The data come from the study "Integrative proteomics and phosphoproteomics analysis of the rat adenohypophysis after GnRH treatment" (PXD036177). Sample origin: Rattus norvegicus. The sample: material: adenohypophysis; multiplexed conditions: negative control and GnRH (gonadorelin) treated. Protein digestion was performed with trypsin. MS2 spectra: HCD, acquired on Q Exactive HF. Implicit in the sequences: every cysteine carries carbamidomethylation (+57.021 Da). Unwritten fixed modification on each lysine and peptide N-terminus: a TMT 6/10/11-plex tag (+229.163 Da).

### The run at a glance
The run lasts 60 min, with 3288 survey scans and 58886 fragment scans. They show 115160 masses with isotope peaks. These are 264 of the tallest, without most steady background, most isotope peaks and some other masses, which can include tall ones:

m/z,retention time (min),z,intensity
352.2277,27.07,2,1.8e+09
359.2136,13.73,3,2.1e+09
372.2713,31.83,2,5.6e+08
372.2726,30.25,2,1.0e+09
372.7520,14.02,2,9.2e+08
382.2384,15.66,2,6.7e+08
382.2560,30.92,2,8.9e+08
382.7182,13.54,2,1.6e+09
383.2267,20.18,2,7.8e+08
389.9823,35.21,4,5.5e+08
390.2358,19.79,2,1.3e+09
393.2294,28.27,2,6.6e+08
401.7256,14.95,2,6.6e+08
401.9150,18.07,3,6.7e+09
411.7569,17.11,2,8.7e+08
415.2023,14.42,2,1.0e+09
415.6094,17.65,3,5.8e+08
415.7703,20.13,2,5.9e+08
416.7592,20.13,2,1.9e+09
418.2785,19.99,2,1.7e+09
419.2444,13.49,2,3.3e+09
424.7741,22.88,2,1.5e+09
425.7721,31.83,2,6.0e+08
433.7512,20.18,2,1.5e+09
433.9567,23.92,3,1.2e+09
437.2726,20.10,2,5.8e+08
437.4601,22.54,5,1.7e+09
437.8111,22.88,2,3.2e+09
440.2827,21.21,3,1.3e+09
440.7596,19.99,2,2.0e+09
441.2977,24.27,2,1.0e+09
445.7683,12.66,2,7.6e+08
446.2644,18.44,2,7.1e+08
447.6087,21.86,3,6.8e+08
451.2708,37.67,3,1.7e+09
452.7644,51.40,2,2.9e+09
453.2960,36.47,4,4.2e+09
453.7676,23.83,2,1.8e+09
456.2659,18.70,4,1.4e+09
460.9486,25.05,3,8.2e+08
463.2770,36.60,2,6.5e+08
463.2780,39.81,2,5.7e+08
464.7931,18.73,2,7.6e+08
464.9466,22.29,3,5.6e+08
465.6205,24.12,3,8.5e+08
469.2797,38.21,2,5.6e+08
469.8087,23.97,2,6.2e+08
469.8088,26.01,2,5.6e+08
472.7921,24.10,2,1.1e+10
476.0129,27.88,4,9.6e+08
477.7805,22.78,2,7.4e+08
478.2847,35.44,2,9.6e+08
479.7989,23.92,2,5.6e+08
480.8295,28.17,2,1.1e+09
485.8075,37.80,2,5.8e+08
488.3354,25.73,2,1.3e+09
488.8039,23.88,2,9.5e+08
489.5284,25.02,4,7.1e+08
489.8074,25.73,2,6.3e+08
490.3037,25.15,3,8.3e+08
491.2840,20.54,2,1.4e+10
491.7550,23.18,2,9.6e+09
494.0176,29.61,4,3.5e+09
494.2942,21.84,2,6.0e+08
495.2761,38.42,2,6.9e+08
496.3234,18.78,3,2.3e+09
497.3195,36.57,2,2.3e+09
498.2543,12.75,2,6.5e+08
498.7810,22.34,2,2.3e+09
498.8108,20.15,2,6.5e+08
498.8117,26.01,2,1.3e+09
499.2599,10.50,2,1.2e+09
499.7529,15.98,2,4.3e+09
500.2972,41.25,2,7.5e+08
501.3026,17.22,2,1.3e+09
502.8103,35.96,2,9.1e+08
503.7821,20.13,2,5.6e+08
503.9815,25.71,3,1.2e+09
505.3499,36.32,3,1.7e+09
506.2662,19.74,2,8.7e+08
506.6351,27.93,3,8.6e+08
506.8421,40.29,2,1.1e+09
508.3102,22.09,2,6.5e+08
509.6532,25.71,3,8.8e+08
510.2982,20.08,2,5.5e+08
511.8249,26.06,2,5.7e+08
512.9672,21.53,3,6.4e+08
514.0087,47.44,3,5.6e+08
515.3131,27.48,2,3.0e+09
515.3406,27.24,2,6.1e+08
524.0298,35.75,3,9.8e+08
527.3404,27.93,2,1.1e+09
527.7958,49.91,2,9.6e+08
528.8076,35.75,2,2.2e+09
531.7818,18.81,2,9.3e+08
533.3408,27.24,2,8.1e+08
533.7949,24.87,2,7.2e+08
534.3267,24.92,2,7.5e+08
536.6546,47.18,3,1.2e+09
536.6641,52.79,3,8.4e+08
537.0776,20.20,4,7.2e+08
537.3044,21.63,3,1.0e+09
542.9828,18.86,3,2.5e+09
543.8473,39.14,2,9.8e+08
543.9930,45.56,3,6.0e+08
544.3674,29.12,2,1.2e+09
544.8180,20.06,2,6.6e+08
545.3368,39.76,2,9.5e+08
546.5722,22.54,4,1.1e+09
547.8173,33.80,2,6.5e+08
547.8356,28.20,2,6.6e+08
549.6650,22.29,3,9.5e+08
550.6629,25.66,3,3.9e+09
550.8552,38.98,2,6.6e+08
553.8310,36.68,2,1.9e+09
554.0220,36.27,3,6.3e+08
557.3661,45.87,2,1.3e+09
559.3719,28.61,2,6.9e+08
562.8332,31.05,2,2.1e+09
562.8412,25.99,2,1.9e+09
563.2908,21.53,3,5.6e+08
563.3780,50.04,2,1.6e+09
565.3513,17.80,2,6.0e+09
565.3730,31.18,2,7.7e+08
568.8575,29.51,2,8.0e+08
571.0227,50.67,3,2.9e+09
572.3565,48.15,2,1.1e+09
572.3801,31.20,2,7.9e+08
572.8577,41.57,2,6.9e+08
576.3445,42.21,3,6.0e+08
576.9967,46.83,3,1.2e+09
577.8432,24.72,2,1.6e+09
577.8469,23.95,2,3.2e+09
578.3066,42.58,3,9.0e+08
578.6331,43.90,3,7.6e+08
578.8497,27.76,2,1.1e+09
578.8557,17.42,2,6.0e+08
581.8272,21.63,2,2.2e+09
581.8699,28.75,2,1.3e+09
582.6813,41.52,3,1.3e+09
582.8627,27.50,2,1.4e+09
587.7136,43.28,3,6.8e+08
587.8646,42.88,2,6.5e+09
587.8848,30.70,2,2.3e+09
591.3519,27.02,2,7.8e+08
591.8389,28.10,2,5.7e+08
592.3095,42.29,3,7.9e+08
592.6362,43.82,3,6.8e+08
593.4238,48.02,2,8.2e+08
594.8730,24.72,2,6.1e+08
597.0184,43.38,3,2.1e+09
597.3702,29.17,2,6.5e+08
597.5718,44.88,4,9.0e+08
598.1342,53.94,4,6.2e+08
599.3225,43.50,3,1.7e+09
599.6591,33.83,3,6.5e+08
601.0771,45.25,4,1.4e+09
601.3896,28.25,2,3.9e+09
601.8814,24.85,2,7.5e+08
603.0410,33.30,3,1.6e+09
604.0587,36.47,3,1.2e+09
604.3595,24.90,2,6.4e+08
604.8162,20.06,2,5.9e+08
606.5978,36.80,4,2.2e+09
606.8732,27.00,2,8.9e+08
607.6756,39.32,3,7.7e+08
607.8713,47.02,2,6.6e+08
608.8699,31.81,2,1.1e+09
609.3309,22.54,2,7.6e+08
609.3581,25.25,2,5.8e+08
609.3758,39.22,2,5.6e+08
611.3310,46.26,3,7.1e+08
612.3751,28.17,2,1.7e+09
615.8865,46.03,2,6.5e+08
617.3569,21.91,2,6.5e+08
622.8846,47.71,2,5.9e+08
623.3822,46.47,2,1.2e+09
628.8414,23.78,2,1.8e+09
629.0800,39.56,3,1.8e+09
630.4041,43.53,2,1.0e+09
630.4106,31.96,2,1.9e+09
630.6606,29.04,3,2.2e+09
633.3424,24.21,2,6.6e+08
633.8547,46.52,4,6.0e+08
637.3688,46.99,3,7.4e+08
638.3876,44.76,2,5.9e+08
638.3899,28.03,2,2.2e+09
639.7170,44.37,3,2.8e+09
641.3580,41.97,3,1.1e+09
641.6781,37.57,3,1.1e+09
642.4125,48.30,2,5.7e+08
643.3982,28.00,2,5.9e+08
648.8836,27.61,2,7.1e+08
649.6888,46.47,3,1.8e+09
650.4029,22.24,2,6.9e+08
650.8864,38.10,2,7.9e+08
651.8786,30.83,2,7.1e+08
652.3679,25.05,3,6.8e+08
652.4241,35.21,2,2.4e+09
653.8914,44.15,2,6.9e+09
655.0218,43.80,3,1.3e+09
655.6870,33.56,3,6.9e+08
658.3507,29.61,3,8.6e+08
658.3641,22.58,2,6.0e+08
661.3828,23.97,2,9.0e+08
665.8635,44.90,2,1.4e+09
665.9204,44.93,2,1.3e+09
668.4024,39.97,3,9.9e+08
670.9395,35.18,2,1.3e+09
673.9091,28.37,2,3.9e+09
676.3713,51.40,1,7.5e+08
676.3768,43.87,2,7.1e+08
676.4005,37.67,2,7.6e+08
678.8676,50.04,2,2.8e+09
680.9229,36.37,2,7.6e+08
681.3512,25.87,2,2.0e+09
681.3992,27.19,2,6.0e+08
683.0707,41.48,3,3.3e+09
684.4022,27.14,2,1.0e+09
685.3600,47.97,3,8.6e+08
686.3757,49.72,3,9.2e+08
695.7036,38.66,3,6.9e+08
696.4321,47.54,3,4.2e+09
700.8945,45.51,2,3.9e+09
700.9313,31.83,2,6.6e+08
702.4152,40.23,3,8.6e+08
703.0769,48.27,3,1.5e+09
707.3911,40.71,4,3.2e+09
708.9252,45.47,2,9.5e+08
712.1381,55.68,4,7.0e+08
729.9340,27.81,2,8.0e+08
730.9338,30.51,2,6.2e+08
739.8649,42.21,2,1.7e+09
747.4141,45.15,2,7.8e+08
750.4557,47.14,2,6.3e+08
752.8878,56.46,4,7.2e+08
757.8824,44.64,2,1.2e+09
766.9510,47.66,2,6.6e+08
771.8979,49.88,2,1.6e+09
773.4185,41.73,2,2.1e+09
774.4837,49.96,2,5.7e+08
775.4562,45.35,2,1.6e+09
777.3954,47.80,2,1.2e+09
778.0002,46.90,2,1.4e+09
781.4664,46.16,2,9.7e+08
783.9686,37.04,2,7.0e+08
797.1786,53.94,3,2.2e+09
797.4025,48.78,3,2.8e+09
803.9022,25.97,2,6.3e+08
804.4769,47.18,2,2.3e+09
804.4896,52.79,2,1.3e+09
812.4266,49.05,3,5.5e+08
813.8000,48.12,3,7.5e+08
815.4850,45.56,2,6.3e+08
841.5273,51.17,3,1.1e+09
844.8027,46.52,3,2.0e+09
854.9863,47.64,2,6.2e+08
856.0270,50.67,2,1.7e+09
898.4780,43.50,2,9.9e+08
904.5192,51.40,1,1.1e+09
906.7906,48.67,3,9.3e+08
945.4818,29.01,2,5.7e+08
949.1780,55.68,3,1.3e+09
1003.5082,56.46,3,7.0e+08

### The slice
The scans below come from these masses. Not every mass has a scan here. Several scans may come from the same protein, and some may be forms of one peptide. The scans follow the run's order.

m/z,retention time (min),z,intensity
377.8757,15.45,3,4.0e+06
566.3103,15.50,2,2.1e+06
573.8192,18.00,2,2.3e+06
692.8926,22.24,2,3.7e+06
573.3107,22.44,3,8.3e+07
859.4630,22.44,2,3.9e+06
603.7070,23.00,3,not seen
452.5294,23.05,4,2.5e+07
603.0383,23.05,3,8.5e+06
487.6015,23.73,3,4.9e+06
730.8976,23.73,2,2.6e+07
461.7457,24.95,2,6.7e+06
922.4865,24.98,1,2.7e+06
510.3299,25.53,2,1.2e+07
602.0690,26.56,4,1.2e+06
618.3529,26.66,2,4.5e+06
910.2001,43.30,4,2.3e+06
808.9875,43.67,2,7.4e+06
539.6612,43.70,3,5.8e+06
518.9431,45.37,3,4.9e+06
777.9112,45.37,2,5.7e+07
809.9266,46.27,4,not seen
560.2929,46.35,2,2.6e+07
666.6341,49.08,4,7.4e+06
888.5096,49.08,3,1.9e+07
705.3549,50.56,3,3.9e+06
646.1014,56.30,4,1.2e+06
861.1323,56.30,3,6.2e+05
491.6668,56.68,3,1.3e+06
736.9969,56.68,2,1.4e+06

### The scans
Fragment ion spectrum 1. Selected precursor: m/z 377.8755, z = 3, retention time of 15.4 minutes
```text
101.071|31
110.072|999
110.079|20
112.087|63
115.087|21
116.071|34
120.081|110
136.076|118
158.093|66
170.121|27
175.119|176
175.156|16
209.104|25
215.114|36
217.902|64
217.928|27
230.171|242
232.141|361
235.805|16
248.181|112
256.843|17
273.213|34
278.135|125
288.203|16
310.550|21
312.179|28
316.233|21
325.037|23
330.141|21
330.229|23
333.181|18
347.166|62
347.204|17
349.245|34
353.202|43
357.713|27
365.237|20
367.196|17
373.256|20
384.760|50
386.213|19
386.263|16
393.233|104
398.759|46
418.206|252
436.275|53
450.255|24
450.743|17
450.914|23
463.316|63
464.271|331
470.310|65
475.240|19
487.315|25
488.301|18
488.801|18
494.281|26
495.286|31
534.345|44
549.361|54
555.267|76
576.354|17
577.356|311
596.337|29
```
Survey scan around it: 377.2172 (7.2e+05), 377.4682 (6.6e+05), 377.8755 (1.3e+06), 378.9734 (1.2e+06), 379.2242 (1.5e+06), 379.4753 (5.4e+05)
Ion assignments:
| m/z | ion |
|---|---|
| 110.072 | imm. H |
| 112.087 | imm. R-NH3 |
| 136.076 | imm. Y |
| 158.093 | y1-NH3 |
| 175.119 | y1 |
| 209.104 | int. HA |
| 215.114 | y2-NH3 |
| 230.171 | tag ion |
| 232.141 | y2 |
| 278.135 | y5(2+) |
| 330.141 | y3-NH3 |
| 347.166 | y3 |
| 357.713 | b4(2+) |
| 365.237 | a1 |
| 393.233 | b1 |
| 418.206 | y4 |
| 436.275 | a2 |
| 450.743 | b6(2+) |
| 464.271 | b2 |
| 549.361 | a3 |
| 555.267 | y5 |
| 577.356 | b3 |
Putative peptide: YALHADGR
Estimated probability: 99%
Source protein: Signal peptide, CUB and EGF-like domain-containing protein 1 (Scube1, F1M987)

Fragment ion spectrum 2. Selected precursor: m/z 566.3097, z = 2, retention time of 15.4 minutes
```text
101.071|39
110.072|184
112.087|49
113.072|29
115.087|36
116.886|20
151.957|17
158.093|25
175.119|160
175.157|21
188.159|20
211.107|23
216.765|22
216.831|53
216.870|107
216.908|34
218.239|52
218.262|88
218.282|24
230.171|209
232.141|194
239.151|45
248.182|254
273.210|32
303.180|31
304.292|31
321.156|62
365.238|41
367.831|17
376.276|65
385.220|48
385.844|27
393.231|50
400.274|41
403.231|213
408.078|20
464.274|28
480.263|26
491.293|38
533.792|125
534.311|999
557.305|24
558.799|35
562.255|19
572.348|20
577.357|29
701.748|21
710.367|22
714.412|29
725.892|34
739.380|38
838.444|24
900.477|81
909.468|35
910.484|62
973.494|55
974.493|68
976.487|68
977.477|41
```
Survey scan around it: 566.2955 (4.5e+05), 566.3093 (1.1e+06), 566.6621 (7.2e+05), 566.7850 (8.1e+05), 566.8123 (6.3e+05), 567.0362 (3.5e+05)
Same neutral mass as scan 1, at another charge and at about the same time. The peaks in common include that scan's b1, b2, b3, y1 and y2.
Ion assignments:
| m/z | ion |
|---|---|
| 110.072 | imm. H |
| 112.087 | imm. R-NH3 |
| 158.093 | y1-NH3 |
| 175.119 | y1 |
| 230.171 | tag ion |
| 232.141 | y2 |
| 365.238 | a1 |
| 393.231 | b1 |
| 464.274 | b2 |
| 557.305 | p-H2O(2+) |
| 577.357 | b3 |
| 714.412 | b4 |
| 739.380 | y7 |
| 900.477 | b6 |
Putative peptide: YALHADGR
Estimated probability: 98%
Source protein: Signal peptide, CUB and EGF-like domain-containing protein 1 (Scube1, F1M987)

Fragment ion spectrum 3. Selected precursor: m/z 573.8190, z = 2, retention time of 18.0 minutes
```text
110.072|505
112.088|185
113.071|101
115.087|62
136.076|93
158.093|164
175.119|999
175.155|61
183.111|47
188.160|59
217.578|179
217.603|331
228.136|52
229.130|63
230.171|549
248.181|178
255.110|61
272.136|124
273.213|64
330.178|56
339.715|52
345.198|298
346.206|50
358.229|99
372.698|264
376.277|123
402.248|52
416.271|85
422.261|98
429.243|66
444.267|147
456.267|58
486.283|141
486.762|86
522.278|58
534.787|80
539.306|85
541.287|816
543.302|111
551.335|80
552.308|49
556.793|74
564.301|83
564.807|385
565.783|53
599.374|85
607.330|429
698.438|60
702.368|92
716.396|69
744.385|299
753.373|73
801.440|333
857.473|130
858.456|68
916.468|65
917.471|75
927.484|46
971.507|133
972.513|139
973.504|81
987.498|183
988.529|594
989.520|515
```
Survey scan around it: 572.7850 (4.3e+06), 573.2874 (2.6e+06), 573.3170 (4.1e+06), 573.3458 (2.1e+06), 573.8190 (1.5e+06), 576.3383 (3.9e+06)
Ion assignments:
| m/z | ion |
|---|---|
| 110.072 | imm. H |
| 112.088 | imm. R-NH3 |
| 136.076 | imm. Y |
| 158.093 | y1-NH3 |
| 175.119 | y1 |
| 228.136 | int. LN |
| 230.171 | tag ion |
| 272.136 | y2-NH3 |
| 345.198 | b1 |
| 372.698 | b4(2+) |
| 402.248 | y3 |
| 416.271 | a2 |
| 429.243 | b5(2+) |
| 444.267 | b2 |
| 522.278 | y4-NH3 |
| 539.306 | y4 |
| 564.807 | p-NH3(2+) |
| 607.330 | b3 |
| 702.368 | y5 |
| 716.396 | a4 |
| 744.385 | b4 |
| 801.440 | y6 |
| 857.473 | b5 |
| 971.507 | b6 |
| 972.513 | b6 iso1 |
Putative peptide: DVYHLNR picked at isotope +1
Estimated probability: 99%
Source protein: POZ (BTB) and AT hook containing zinc finger 1 (Patz1, A0A0G2K420)

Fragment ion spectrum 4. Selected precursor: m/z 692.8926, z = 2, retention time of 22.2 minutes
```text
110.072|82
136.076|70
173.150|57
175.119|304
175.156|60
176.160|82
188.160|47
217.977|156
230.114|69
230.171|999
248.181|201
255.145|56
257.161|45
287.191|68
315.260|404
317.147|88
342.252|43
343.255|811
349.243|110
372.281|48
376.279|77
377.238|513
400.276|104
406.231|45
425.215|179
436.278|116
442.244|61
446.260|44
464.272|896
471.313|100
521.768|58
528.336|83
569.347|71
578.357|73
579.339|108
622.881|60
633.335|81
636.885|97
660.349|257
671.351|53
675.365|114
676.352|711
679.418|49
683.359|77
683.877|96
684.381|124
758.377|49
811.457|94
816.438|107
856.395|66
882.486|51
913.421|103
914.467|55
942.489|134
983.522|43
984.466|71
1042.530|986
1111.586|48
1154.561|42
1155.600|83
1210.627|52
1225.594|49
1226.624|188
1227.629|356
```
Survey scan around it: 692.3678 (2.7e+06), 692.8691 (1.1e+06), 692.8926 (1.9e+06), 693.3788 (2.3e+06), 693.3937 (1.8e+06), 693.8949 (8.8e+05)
Ion assignments:
| m/z | ion |
|---|---|
| 175.119 | y1 |
| 230.171 | tag ion |
| 257.161 | y2-NH3 |
| 315.260 | a1 |
| 343.255 | b1 |
| 521.768 | y9(2+) |
| 569.347 | b3 |
| 683.877 | p-H2O(2+) |
| 684.381 | p-NH3(2+) |
| 811.457 | b5 |
| 816.438 | y7 |
| 882.486 | b6 |
| 983.522 | b7 |
| 1042.530 | y9 |
| 1111.586 | b8 |
Putative peptide: LPENQATQVR
Estimated probability: 99%
Source protein: Integrator complex subunit 4 (Ints4, A0ABK0LSN0)

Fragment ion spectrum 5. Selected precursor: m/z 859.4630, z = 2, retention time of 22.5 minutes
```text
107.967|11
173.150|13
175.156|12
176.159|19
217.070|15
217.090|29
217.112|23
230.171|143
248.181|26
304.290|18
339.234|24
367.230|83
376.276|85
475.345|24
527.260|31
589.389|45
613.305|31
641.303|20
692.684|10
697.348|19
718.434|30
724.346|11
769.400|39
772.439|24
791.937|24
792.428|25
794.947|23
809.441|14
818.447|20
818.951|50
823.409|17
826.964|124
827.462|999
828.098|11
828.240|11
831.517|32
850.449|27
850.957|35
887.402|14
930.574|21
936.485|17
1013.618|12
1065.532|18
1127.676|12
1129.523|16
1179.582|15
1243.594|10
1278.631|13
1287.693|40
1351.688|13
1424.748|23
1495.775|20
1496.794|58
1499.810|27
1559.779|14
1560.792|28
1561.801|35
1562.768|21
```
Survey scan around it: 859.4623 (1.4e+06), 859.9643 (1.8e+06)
Ion assignments:
| m/z | ion |
|---|---|
| 230.171 | tag ion |
| 339.234 | a1 |
| 367.230 | b1 |
| 376.276 | y1 |
| 475.345 | y2 |
| 527.260 | b2 |
| 589.389 | y3 |
| 613.305 | a3 |
| 641.303 | b3 |
| 718.434 | y4 |
| 823.409 | b5-CH4SO |
| 827.462 | p-CH4SO(2+) |
| 831.517 | y5 |
| 850.449 | p-H2O(2+) |
| 850.957 | p-NH3(2+) |
| 887.402 | b5 |
| 930.574 | y6 |
| 1013.618 | y7-CH4SO |
| 1065.532 | b7-CH4SO |
| 1129.523 | b7 |
| 1179.582 | b8-CH4SO |
| 1243.594 | b8 |
| 1287.693 | y9-CH4SO |
| 1351.688 | y9 |
Putative peptide: HCNM[Oxidation]VLENVK
Estimated probability: 99%
Source protein: snRNP core protein D2 (Snrpd2, A0ABK0LAP5)

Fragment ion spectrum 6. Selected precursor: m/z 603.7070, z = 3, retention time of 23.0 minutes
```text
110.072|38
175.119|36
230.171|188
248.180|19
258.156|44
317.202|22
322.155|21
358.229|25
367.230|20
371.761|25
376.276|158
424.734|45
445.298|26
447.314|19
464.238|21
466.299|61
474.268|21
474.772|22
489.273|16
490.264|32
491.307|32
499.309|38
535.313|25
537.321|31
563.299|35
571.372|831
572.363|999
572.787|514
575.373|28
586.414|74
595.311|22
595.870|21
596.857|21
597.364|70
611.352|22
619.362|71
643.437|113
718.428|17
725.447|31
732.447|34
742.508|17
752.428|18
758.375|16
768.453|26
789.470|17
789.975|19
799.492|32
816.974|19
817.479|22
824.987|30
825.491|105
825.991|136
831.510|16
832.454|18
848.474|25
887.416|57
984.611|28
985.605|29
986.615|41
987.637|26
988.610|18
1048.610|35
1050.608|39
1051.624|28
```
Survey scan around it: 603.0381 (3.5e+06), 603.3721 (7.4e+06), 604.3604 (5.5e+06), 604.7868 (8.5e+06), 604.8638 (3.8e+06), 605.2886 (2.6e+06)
Ion assignments:
| m/z | ion |
|---|---|
| 110.072 | imm. H |
| 230.171 | tag ion |
| 358.229 | b1 |
| 371.761 | y4(2+) |
| 376.276 | y1 |
| 572.363 | b3 |
| 586.414 | y3 |
| 597.364 | p-NH3(3+) |
| 611.352 | b8(2+) |
| 725.447 | y10(2+) |
| 742.508 | y4 |
| 799.492 | b5 |
Putative peptide: QTLLNHERPIK picked at isotope +2
Estimated probability: 98%
Source protein: Fibrinogen beta chain (Fgb, P14480)

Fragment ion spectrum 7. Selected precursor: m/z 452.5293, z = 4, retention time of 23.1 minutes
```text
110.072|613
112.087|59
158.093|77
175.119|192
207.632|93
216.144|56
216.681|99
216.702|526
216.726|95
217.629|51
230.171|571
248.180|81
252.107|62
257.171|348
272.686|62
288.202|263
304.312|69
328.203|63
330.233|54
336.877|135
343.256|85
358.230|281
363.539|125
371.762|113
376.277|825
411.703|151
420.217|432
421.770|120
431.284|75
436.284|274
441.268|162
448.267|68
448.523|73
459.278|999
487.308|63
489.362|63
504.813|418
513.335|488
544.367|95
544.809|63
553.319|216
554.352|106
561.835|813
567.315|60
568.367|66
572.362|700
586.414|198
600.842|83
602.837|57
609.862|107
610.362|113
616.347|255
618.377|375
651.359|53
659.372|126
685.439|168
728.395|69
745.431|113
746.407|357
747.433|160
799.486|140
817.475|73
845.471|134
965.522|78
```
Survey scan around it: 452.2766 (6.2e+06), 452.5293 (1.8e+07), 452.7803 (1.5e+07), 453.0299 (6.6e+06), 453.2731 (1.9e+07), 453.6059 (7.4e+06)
Ion assignments:
| m/z | ion |
|---|---|
| 110.072 | imm. H |
| 112.087 | imm. R-NH3 |
| 230.171 | tag ion |
| 248.180 | y4(3+) |
| 330.233 | a1 |
| 336.877 | y6(3+) |
| 358.230 | b1 |
| 371.762 | y4(2+) |
| 376.277 | y1 |
| 431.284 | a2 |
| 436.284 | y5(2+) |
| 441.268 | b2-H2O |
| 459.278 | b2 |
| 489.362 | y2 |
| 504.813 | y6(2+) |
| 544.367 | a3 |
| 553.319 | y7-NH3(2+) |
| 554.352 | b3-H2O |
| 561.835 | y7(2+) |
| 572.362 | b3 |
| 586.414 | y3 |
| 602.837 | b8-NH3(2+) |
| 609.862 | y8-NH3(2+) |
| 610.362 | y8-NH3(2+) iso1 |
| 618.377 | y8(2+) |
| 651.359 | b9-NH3(2+) |
| 799.486 | b5 |
Putative peptide: QTLLNHERPIK
Estimated probability: 99%
Source protein: Fibrinogen beta chain (Fgb, P14480)

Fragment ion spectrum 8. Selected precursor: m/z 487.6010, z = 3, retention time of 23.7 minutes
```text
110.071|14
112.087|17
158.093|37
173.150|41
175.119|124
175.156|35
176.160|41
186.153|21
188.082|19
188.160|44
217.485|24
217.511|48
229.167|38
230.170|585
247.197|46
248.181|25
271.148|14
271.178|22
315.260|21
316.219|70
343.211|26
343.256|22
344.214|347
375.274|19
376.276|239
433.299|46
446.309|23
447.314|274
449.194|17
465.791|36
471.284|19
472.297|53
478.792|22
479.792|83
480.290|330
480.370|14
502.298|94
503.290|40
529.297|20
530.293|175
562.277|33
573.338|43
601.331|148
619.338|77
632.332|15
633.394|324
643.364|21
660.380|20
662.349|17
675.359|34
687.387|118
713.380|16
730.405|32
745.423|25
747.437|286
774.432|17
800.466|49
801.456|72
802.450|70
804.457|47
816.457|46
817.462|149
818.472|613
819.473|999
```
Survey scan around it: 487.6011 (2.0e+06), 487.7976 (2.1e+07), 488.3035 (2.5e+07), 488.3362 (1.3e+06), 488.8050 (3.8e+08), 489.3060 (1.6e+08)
Ion assignments:
| m/z | ion |
|---|---|
| 112.087 | imm. R-NH3 |
| 158.093 | y1-NH3 |
| 175.119 | y1 |
| 230.170 | tag ion |
| 316.219 | a1 |
| 344.214 | b1 |
| 449.194 | y3 |
| 562.277 | y4 |
| 675.359 | y5 |
| 774.432 | y6 |
Putative peptide: NNTQVLINCR
Estimated probability: 90%
Source protein: snRNP core protein D2 (Snrpd2, A0ABK0LAP5)

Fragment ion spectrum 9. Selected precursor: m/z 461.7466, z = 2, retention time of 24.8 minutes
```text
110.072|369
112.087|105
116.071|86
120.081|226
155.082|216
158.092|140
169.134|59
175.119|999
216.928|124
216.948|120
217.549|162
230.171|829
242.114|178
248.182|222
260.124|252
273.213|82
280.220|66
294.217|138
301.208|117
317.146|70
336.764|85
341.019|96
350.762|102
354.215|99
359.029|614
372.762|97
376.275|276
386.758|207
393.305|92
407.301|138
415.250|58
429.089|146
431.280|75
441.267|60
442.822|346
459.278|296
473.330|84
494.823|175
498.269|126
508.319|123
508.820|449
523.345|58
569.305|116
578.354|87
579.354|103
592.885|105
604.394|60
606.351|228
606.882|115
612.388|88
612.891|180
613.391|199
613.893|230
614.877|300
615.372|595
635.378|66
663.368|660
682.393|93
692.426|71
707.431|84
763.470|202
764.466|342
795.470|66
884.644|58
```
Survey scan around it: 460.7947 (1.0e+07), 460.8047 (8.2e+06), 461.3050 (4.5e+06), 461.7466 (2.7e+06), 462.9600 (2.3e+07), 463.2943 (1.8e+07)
Ion assignments:
| m/z | ion |
|---|---|
| 120.081 | imm. F |
| 230.171 | tag ion |
| 242.114 | y3-H2O |
| 260.124 | y3 |
| 273.213 | a1 |
| 301.208 | b1 |
| 317.146 | y4 |
| 431.280 | a3 |
| 441.267 | b3-H2O |
| 459.278 | b3 |
| 578.354 | a4 |
| 606.351 | b4 |
| 663.368 | b5 |
Putative peptide: AGTFGPGS
Estimated probability: 95%
Source protein: Trafficking protein particle complex subunit 4 (Trappc4, Q69BT7)

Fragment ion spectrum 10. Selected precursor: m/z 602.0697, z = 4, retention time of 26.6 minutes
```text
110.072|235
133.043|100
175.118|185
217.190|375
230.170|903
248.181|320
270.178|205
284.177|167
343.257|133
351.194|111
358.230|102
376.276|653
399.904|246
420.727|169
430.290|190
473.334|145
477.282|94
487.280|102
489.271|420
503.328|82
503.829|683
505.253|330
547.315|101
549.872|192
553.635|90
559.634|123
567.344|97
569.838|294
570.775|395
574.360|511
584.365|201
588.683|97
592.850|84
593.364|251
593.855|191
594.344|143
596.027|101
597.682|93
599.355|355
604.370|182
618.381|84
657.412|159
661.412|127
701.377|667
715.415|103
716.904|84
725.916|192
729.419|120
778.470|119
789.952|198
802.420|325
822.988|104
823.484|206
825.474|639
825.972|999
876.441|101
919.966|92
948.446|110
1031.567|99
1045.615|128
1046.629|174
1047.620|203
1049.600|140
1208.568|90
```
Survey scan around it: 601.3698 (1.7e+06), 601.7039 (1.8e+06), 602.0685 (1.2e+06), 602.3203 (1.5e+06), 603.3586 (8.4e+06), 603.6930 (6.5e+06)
Ion assignments:
| m/z | ion |
|---|---|
| 110.072 | imm. H |
| 133.043 | imm. C(cam) |
| 175.118 | y1 |
| 230.170 | tag ion |
| 284.177 | b3(2+) |
| 343.257 | b1 |
| 351.194 | y6(2+) |
| 399.904 | b7(3+) |
| 420.727 | b6(2+) |
| 430.290 | b2 |
| 505.253 | y4 |
| 567.344 | b3 |
| 584.365 | int. EKP |
| 599.355 | b7(2+) |
| 618.381 | int. KPY |
| 701.377 | y6 |
| 729.419 | b9(2+) |
| 802.420 | p(3+) |
| 876.441 | y13(2+) |
| 919.966 | y14(2+) |
| 948.446 | y8 |
| 1208.568 | y10 |
Putative peptide: LSHSGEKPYSCPVCGLR
Estimated probability: 99%
Source protein: POZ (BTB) and AT hook containing zinc finger 1 (Patz1, A0A0G2K420)

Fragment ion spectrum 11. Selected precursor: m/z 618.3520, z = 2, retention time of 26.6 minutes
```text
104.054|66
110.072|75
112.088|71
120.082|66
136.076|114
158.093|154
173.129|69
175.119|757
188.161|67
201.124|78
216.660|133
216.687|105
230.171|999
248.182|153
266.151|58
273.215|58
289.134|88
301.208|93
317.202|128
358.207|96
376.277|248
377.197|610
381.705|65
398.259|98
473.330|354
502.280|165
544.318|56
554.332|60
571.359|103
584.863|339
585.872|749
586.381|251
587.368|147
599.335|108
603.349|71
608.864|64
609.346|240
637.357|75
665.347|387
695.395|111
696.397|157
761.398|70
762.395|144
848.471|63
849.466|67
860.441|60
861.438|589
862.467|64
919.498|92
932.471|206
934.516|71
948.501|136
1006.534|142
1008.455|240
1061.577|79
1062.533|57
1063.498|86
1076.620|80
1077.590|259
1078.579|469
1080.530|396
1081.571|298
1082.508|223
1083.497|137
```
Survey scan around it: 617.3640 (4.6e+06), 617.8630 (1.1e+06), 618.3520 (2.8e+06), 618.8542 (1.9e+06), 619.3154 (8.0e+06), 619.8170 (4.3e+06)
Ion assignments:
| m/z | ion |
|---|---|
| 112.088 | imm. R-NH3 |
| 136.076 | imm. Y |
| 158.093 | y1-NH3 |
| 175.119 | y1 |
| 230.171 | tag ion |
| 317.202 | b1 |
| 358.207 | y3-NH3 |
| 502.280 | b3 |
| 554.332 | y5-NH3 |
| 571.359 | y5 |
| 609.346 | p-H2O(2+) |
| 665.347 | b4 |
| 762.395 | b5 |
| 848.471 | y7 |
| 919.498 | y8 |
| 948.501 | b7 |
| 1061.577 | b8 |
Putative peptide: SANYPVSIR
Estimated probability: 99%
Source protein: Trafficking protein particle complex subunit 4 (Trappc4, Q69BT7)

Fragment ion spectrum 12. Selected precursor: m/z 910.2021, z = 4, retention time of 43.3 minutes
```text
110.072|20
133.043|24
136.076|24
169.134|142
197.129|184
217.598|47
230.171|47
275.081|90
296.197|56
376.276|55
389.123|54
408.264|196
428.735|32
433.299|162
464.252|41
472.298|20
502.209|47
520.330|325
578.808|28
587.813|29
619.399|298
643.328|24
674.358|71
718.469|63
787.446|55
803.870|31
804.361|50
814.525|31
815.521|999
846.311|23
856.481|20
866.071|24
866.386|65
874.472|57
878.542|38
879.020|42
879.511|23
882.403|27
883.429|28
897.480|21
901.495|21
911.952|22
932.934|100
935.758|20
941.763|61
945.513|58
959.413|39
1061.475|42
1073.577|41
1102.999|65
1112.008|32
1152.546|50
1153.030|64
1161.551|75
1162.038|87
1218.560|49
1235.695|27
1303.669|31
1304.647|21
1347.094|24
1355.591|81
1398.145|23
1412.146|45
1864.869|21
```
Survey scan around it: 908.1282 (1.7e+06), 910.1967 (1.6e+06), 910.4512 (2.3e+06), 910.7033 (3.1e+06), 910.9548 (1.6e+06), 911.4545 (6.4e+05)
Ion assignments:
| m/z | ion |
|---|---|
| 110.072 | imm. H |
| 133.043 | imm. C(cam) |
| 136.076 | imm. Y |
| 169.134 | int. PV-CO |
| 197.129 | int. PV |
| 230.171 | tag ion |
| 275.081 | int. NC |
| 296.197 | int. PVV |
| 376.276 | y1 |
| 389.123 | int. NCN |
| 408.264 | y6(2+) |
| 433.299 | y2 |
| 472.298 | b2 |
| 502.209 | int. NCNI |
| 520.330 | y3 |
| 619.399 | y4 |
| 674.358 | b4 |
| 718.469 | y5 |
| 787.446 | b5 |
| 815.521 | y6 |
| 874.472 | b6 |
| 882.403 | b13(2+) |
| 932.934 | b14(2+) |
| 945.513 | b7 |
| 1061.475 | b16(2+) |
| 1073.577 | b8 |
| 1102.999 | b17-H2O(2+) |
| 1112.008 | b17(2+) |
| 1152.546 | b18-H2O(2+) |
| 1153.030 | b18-NH3(2+) |
| 1161.551 | b18(2+) |
| 1218.560 | b19(2+) |
| 1303.669 | b10 |
| 1347.094 | b21-NH3(2+) |
| 1355.591 | b21(2+) |
| 1412.146 | b22(2+) |
| 1864.869 | b14 |
Putative peptide: LESDISAQTEYCHTPCTVNCNIPVVSGK
Estimated probability: 99%
Source protein: Fibrinogen beta chain (Fgb, P14480)

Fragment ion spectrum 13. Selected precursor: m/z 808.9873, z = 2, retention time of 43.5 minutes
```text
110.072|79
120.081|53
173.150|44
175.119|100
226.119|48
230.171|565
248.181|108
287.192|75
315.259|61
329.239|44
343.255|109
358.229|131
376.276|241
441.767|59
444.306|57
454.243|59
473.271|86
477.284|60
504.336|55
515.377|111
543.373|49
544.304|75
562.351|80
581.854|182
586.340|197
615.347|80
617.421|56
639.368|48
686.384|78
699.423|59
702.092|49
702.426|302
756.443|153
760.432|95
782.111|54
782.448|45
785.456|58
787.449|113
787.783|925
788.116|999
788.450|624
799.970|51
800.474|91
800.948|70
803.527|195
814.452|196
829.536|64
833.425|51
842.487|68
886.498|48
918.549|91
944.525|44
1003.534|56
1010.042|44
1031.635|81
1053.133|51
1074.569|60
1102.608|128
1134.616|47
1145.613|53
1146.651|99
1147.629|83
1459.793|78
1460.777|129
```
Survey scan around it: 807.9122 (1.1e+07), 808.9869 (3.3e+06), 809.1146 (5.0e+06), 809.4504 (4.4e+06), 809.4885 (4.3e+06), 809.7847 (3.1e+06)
Ion assignments:
| m/z | ion |
|---|---|
| 230.171 | tag ion |
| 358.229 | b1 |
| 376.276 | y1 |
| 504.336 | y2 |
| 586.340 | b3 |
| 617.421 | y3 |
| 699.423 | b4 |
| 799.970 | p-H2O(2+) |
| 800.474 | p-NH3(2+) |
| 803.527 | y5 |
| 814.452 | b5 |
| 918.549 | y6 |
| 1031.635 | y7 |
| 1146.651 | y8 |
Putative peptide: QIDLN[Deamidated]SVLQK
Estimated probability: 99%
Source protein: Rnaset2 protein (Rnaset2, B5DF79)

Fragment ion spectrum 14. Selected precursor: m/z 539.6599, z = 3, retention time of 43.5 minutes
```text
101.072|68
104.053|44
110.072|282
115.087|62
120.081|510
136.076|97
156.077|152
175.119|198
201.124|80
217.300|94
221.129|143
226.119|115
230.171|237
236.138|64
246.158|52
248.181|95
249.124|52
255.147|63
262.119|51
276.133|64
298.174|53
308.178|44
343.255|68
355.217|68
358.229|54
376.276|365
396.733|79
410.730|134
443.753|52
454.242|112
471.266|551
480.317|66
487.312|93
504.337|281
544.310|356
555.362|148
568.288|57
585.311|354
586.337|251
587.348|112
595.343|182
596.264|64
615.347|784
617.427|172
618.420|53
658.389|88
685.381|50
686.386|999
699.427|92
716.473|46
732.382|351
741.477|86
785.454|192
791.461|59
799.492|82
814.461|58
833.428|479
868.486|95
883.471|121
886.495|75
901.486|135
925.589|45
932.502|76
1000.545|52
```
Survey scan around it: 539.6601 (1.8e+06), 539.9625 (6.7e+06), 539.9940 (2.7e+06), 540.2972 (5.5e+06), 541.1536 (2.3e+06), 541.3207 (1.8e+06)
The same neutral mass as scan 13, at another charge and at about the same time. Shared peaks include scan 13's b1, b3, b4, b5, y1, y2 and y3.
Ion assignments:
| m/z | ion |
|---|---|
| 101.072 | imm. Q |
| 230.171 | tag ion |
| 358.229 | b1 |
| 376.276 | y1 |
| 487.312 | y2-NH3 |
| 504.337 | y2 |
| 586.337 | b3 |
| 617.427 | y3 |
| 699.427 | b4 |
| 716.473 | y4 |
| 814.461 | b5 |
| 883.471 | b6-H2O |
| 901.486 | b6 |
| 1000.545 | b7 |
Putative peptide: QIDLN[Deamidated]SVLQK
Estimated probability: 99%
Source protein: Rnaset2 protein (Rnaset2, B5DF79)

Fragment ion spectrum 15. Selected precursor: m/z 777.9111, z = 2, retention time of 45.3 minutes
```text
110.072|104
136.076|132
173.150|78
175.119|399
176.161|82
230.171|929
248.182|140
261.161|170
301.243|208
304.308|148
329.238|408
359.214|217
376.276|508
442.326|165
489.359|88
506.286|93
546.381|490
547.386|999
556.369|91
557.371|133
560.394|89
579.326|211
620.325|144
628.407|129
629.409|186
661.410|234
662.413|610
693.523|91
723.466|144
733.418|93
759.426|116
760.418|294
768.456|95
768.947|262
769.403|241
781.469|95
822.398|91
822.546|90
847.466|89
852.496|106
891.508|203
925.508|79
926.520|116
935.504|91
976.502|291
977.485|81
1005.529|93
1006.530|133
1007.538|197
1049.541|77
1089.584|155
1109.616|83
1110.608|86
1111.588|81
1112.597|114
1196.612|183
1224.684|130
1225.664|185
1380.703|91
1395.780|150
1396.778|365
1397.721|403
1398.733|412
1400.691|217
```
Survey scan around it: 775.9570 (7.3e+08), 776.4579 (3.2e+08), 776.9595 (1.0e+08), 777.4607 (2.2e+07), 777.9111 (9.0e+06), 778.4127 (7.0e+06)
Ion assignments:
| m/z | ion |
|---|---|
| 136.076 | imm. Y |
| 175.119 | y1 |
| 230.171 | tag ion |
| 359.214 | b1 |
| 506.286 | b2 |
| 579.326 | y4 |
| 620.325 | b3 |
| 733.418 | b4 |
| 769.403 | p-NH3(2+) |
| 847.466 | b5 |
| 935.504 | y7 |
| 976.502 | b6 |
| 1049.541 | y8 |
| 1089.584 | b7 |
| 1196.612 | y9 |
| 1380.703 | b9 |
Putative peptide: EFNLNELYQR
Estimated probability: 99%
Source protein: Thioredoxin-related transmembrane protein 2 (Tmx2, Q5XIK2)

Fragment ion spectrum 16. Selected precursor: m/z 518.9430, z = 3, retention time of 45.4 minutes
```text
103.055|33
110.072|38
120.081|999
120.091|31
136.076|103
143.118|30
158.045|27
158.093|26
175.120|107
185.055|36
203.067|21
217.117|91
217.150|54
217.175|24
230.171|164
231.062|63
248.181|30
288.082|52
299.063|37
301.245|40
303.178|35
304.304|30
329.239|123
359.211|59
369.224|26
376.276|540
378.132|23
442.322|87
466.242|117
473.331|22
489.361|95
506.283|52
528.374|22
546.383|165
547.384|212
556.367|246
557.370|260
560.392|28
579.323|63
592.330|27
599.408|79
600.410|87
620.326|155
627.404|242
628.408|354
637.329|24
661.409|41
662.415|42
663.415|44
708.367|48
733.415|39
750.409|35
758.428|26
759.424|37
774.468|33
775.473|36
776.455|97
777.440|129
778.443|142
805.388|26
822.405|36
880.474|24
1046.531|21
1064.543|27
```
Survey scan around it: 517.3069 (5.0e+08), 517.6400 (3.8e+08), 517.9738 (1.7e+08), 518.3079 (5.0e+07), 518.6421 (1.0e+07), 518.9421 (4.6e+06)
The same neutral mass as scan 15, at another charge and at about the same time. Recurring here: that scan's b1, b2, b3, b4, y1 and y4.
Ion assignments:
| m/z | ion |
|---|---|
| 120.081 | imm. F |
| 136.076 | imm. Y |
| 158.093 | y1-NH3 |
| 175.120 | y1 |
| 230.171 | tag ion |
| 303.178 | y2 |
| 359.211 | b1 |
| 466.242 | y3 |
| 506.283 | b2 |
| 579.323 | y4 |
| 592.330 | a3 |
| 620.326 | b3 |
| 708.367 | y5 |
| 733.415 | b4 |
| 805.388 | y6-NH3 |
| 822.405 | y6 |
Putative peptide: EFNLNELYQR
Estimated probability: 99%
Source protein: Thioredoxin-related transmembrane protein 2 (Tmx2, Q5XIK2)

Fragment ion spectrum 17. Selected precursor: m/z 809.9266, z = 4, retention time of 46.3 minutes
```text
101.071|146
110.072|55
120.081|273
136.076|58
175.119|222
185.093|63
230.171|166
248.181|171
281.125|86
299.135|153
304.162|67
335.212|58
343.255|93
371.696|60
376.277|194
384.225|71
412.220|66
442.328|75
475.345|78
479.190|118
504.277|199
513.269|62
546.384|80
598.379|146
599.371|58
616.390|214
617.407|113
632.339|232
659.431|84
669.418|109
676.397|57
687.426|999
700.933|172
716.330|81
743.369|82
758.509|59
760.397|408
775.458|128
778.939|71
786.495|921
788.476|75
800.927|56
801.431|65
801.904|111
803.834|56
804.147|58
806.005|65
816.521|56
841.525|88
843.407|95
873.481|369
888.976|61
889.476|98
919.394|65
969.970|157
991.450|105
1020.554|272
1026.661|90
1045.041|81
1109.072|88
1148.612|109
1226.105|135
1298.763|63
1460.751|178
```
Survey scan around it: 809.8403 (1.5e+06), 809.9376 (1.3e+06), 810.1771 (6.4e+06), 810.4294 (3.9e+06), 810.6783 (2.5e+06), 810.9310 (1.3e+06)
Ion assignments:
| m/z | ion |
|---|---|
| 101.071 | imm. Q |
| 110.072 | imm. H |
| 120.081 | imm. F |
| 175.119 | y1 |
| 185.093 | int. PS |
| 230.171 | tag ion |
| 281.125 | int. PSN-H2O |
| 299.135 | int. PSN |
| 304.162 | y2 |
| 343.255 | b1 |
| 371.696 | y6-H2O(2+) |
| 412.220 | int. PSNI |
| 442.328 | b2 |
| 479.190 | int. PHED |
| 504.277 | y4 |
| 513.269 | int. PSNIT |
| 598.379 | b4-H2O |
| 616.390 | b4 |
| 632.339 | y5 |
| 659.431 | a5 |
| 669.418 | b5-H2O |
| 687.426 | b5 |
| 743.369 | y6-NH3 |
| 760.397 | y6 |
| 786.495 | b6 |
| 873.481 | y7 |
| 888.976 | b15(2+) |
| 889.476 | b15(2+) iso1 |
| 969.970 | y16(2+) |
| 1020.554 | y8 |
| 1045.041 | b18(2+) |
| 1109.072 | b19(2+) |
| 1148.612 | y9 |
| 1226.105 | y21(2+) |
| 1298.763 | b11 |
| 1460.751 | y12 |
Putative peptide: LVSSAVPSNITPHEDPSQQFLQQSLER
Estimated probability: 99%
Source protein: Integrator complex subunit 4 (Ints4, A0ABK0LSN0)

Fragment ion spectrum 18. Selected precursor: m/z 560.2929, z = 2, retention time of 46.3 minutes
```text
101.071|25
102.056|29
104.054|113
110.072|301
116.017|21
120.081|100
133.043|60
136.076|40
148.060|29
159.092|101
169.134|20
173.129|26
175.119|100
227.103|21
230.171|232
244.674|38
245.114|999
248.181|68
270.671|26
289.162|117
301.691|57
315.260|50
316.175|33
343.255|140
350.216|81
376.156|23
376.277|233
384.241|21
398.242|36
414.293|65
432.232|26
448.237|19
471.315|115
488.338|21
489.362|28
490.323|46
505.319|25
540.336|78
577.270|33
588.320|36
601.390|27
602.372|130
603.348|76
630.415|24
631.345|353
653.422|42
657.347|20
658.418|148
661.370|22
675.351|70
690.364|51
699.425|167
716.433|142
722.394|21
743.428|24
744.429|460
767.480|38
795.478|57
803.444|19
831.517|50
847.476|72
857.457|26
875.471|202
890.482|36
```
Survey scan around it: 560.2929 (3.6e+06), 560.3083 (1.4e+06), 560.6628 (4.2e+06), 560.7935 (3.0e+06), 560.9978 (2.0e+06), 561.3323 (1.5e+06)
Ion assignments:
| m/z | ion |
|---|---|
| 101.071 | imm. Q |
| 102.056 | imm. E |
| 104.054 | imm. M |
| 133.043 | imm. C(cam) |
| 148.060 | y1 |
| 227.103 | y2-H2O |
| 230.171 | tag ion |
| 245.114 | y2 |
| 315.260 | a1 |
| 343.255 | b1 |
| 376.156 | y3 |
| 471.315 | b2 |
| 603.348 | a3 |
| 631.345 | b3 |
| 716.433 | a4 |
| 744.429 | b4 |
| 847.476 | a5 |
| 857.457 | b5-H2O |
| 875.471 | b5 |
Putative peptide: IQCLMPE
Estimated probability: 98%
Source protein: Rnaset2 protein (Rnaset2, B5DF79)

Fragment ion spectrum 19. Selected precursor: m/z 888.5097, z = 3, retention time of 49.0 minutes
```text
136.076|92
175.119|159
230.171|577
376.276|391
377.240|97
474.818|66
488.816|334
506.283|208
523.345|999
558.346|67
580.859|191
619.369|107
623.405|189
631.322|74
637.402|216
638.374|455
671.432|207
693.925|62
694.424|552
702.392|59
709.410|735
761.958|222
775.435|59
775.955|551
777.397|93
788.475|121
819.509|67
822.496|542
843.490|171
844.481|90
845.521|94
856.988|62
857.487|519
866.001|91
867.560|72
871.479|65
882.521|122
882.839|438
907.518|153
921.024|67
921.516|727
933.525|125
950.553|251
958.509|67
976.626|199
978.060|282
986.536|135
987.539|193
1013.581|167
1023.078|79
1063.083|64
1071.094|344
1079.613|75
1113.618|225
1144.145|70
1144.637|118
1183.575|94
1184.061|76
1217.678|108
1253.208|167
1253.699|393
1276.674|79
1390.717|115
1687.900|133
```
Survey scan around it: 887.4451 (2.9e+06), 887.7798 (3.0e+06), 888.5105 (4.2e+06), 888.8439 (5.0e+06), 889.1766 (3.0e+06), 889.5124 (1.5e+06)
Ion assignments:
| m/z | ion |
|---|---|
| 136.076 | imm. Y |
| 230.171 | tag ion |
| 376.276 | y1 |
| 377.240 | b1 |
| 488.816 | b4(2+) |
| 506.283 | b2 |
| 523.345 | y2 |
| 580.859 | b6(2+) |
| 619.369 | b3 |
| 637.402 | b7(2+) |
| 638.374 | y3 |
| 694.424 | b8(2+) |
| 709.410 | y4 |
| 775.955 | b9(2+) |
| 822.496 | y5 |
| 857.487 | b10(2+) |
| 882.839 | p-NH3(3+) |
| 921.516 | b11(2+) |
| 933.525 | y6-NH3 |
| 950.553 | y6 |
| 976.626 | b4 |
| 978.060 | b12(2+) |
| 1013.581 | b13(2+) |
| 1023.078 | y13(2+) |
| 1071.094 | b14(2+) |
| 1079.613 | y14(2+) |
| 1113.618 | y7 |
| 1144.145 | y15(2+) |
| 1144.637 | y15(2+) iso1 |
| 1276.674 | y8 |
| 1390.717 | y9 |
| 1687.900 | y12 |
Putative peptide: FEIKPSINYYQLADFK
Estimated probability: 99%
Source protein: Rnaset2 protein (Rnaset2, B5DF79)

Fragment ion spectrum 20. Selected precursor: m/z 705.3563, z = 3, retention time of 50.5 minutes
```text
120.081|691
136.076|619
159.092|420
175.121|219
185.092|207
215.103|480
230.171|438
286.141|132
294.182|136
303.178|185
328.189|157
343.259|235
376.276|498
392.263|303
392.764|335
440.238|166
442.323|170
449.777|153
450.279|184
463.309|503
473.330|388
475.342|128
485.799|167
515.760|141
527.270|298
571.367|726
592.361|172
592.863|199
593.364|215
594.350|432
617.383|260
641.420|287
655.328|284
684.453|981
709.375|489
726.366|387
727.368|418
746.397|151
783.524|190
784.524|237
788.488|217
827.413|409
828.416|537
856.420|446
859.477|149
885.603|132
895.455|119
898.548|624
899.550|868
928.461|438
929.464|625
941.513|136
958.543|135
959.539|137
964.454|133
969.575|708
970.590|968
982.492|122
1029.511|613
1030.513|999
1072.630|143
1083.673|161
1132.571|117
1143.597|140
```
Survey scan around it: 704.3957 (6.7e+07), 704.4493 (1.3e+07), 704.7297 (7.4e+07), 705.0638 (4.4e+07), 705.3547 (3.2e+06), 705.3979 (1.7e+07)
Ion assignments:
| m/z | ion |
|---|---|
| 136.076 | imm. Y |
| 159.092 | imm. W |
| 230.171 | tag ion |
| 376.276 | y1 |
| 463.309 | y2 |
| 594.350 | y3 |
| 709.375 | y4 |
| 856.420 | b5 |
| 895.455 | y5 |
| 982.492 | y6 |
| 1132.571 | b7 |
Putative peptide: YYWGGLYSWDMSK
Estimated probability: 99%
Source protein: Fibrinogen beta chain (Fgb, P14480)

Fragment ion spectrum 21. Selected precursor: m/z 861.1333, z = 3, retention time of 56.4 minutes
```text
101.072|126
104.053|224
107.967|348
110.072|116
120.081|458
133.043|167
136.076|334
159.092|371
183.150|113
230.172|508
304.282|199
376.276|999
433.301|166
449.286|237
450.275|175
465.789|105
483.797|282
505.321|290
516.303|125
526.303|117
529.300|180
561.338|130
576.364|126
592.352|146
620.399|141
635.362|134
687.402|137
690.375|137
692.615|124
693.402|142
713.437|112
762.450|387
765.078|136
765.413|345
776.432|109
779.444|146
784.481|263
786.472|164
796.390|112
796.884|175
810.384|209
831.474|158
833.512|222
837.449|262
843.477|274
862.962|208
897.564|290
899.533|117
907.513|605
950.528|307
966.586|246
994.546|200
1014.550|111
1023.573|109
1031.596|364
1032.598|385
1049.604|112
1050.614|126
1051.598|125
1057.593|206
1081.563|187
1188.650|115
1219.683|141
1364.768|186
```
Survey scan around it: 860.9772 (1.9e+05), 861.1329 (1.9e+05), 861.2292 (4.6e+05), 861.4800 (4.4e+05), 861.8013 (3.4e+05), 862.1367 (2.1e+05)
Ion assignments:
| m/z | ion |
|---|---|
| 101.072 | imm. Q |
| 104.053 | imm. M |
| 120.081 | imm. F |
| 133.043 | imm. C(cam) |
| 230.172 | tag ion |
| 376.276 | y1 |
| 505.321 | y2 |
| 576.364 | y3 |
| 713.437 | b5 |
| 784.481 | b6 |
| 897.564 | b7 |
| 907.513 | y6 |
| 994.546 | y7 |
| 1057.593 | b8 |
| 1081.563 | y8 |
| 1188.650 | b9 |
Putative peptide: IAAVEALCMLAQSSPSFAEK
Estimated probability: 99%
Source protein: Integrator complex subunit 4 (Ints4, A0ABK0LSN0)

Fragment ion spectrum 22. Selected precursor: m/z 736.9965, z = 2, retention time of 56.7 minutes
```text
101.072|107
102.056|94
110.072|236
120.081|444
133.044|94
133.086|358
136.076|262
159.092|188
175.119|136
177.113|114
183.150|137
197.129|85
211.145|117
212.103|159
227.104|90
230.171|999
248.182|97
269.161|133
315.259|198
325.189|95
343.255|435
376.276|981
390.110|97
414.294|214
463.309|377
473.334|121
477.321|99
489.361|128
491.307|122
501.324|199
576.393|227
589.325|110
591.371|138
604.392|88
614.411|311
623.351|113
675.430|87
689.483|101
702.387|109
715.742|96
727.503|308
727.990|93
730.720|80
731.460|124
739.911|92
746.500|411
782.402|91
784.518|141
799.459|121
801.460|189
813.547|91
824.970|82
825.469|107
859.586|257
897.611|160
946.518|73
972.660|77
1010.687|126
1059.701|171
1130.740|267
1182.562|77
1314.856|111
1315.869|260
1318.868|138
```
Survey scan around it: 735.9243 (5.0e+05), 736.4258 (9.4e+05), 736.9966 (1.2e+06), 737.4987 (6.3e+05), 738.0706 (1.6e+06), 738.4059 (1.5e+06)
Ion assignments:
| m/z | ion |
|---|---|
| 230.171 | tag ion |
| 315.259 | a1 |
| 343.255 | b1 |
| 376.276 | y1 |
| 414.294 | b2 |
| 463.309 | y2 |
| 473.334 | a3 |
| 501.324 | b3 |
| 576.393 | y3 |
| 614.411 | b4 |
| 689.483 | y4 |
| 727.503 | b5 |
| 727.990 | p-H2O(2+) |
| 746.500 | y5 |
| 784.518 | b6 |
| 859.586 | y6 |
| 897.611 | b7 |
| 972.660 | y7 |
| 1010.687 | b8 |
| 1059.701 | y8 |
| 1130.740 | y9 |
Putative peptide: IASLLGLLSK
Estimated probability: 99%
Source protein: Integrator complex subunit 4 (Ints4, A0ABK0LSN0)

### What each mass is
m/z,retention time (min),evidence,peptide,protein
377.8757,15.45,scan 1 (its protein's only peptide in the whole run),YALHADGR,Scube1 (rests on one peptide)
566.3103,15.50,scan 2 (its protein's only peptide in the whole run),YALHADGR,Scube1 (rests on one peptide)
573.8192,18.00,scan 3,DVYHLNR picked at isotope +1,Patz1
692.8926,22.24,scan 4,LPENQATQVR,Ints4
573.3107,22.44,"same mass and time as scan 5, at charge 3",HCNM[Oxidation]VLENVK,Snrpd2
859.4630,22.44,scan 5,HCNM[Oxidation]VLENVK,Snrpd2
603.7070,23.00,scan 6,QTLLNHERPIK picked at isotope +2,Fgb
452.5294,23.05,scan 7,QTLLNHERPIK,Fgb
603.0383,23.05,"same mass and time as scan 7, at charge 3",QTLLNHERPIK,Fgb
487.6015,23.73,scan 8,NNTQVLINCR,Snrpd2
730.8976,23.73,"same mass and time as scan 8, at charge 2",NNTQVLINCR,Snrpd2
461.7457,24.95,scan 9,AGTFGPGS,Trappc4
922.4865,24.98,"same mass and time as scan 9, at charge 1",AGTFGPGS,Trappc4
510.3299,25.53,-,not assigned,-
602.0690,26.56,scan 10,LSHSGEKPYSCPVCGLR,Patz1
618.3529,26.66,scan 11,SANYPVSIR,Trappc4
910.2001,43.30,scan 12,LESDISAQTEYCHTPCTVNCNIPVVSGK,Fgb
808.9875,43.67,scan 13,QIDLN[Deamidated]SVLQK,Rnaset2
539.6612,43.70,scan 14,QIDLN[Deamidated]SVLQK,Rnaset2
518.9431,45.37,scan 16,EFNLNELYQR,Tmx2
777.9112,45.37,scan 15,EFNLNELYQR,Tmx2
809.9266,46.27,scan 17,LVSSAVPSNITPHEDPSQQFLQQSLER,Ints4
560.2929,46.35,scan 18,IQCLMPE,Rnaset2
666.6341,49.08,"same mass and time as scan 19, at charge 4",FEIKPSINYYQLADFK,Rnaset2
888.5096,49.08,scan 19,FEIKPSINYYQLADFK,Rnaset2
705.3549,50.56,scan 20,YYWGGLYSWDMSK,Fgb
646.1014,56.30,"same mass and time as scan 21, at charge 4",IAAVEALCMLAQSSPSFAEK,Ints4
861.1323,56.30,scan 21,IAAVEALCMLAQSSPSFAEK,Ints4
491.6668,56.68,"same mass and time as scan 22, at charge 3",IASLLGLLSK,Ints4
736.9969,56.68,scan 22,IASLLGLLSK,Ints4

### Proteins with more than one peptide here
- Scans 3 and 10: 2 peptides of POZ (BTB) and AT hook containing zinc finger 1 (Patz1, A0A0G2K420). These scans cover residues 366-372 and 375-391 of its 686 residues.
- Scans 4, 17, 21 and 22: 4 peptides of Integrator complex subunit 4 (Ints4, A0ABK0LSN0). These scans cover residues 126-135, 175-184, 426-445 and 628-654 of its 997 residues.
- Scans 5 and 8: 2 peptides of snRNP core protein D2 (Snrpd2, A0ABK0LAP5). These scans cover residues 38-47 and 62-71 of its 307 residues.
- Scans 6, 7, 12 and 20: 3 peptides of Fibrinogen beta chain (Fgb, P14480). These scans cover residues 102-112, 200-227 and 434-446 of its 479 residues.
- Scans 9 and 11: 2 peptides of Trafficking protein particle complex subunit 4 (Trappc4, Q69BT7). These scans cover residues 89-97 and 212-219 of its 219 residues.
- Scans 13, 14, 18 and 19: 3 peptides of Rnaset2 protein (Rnaset2, B5DF79). These scans cover residues 146-171 and 184-190 of its 329 residues.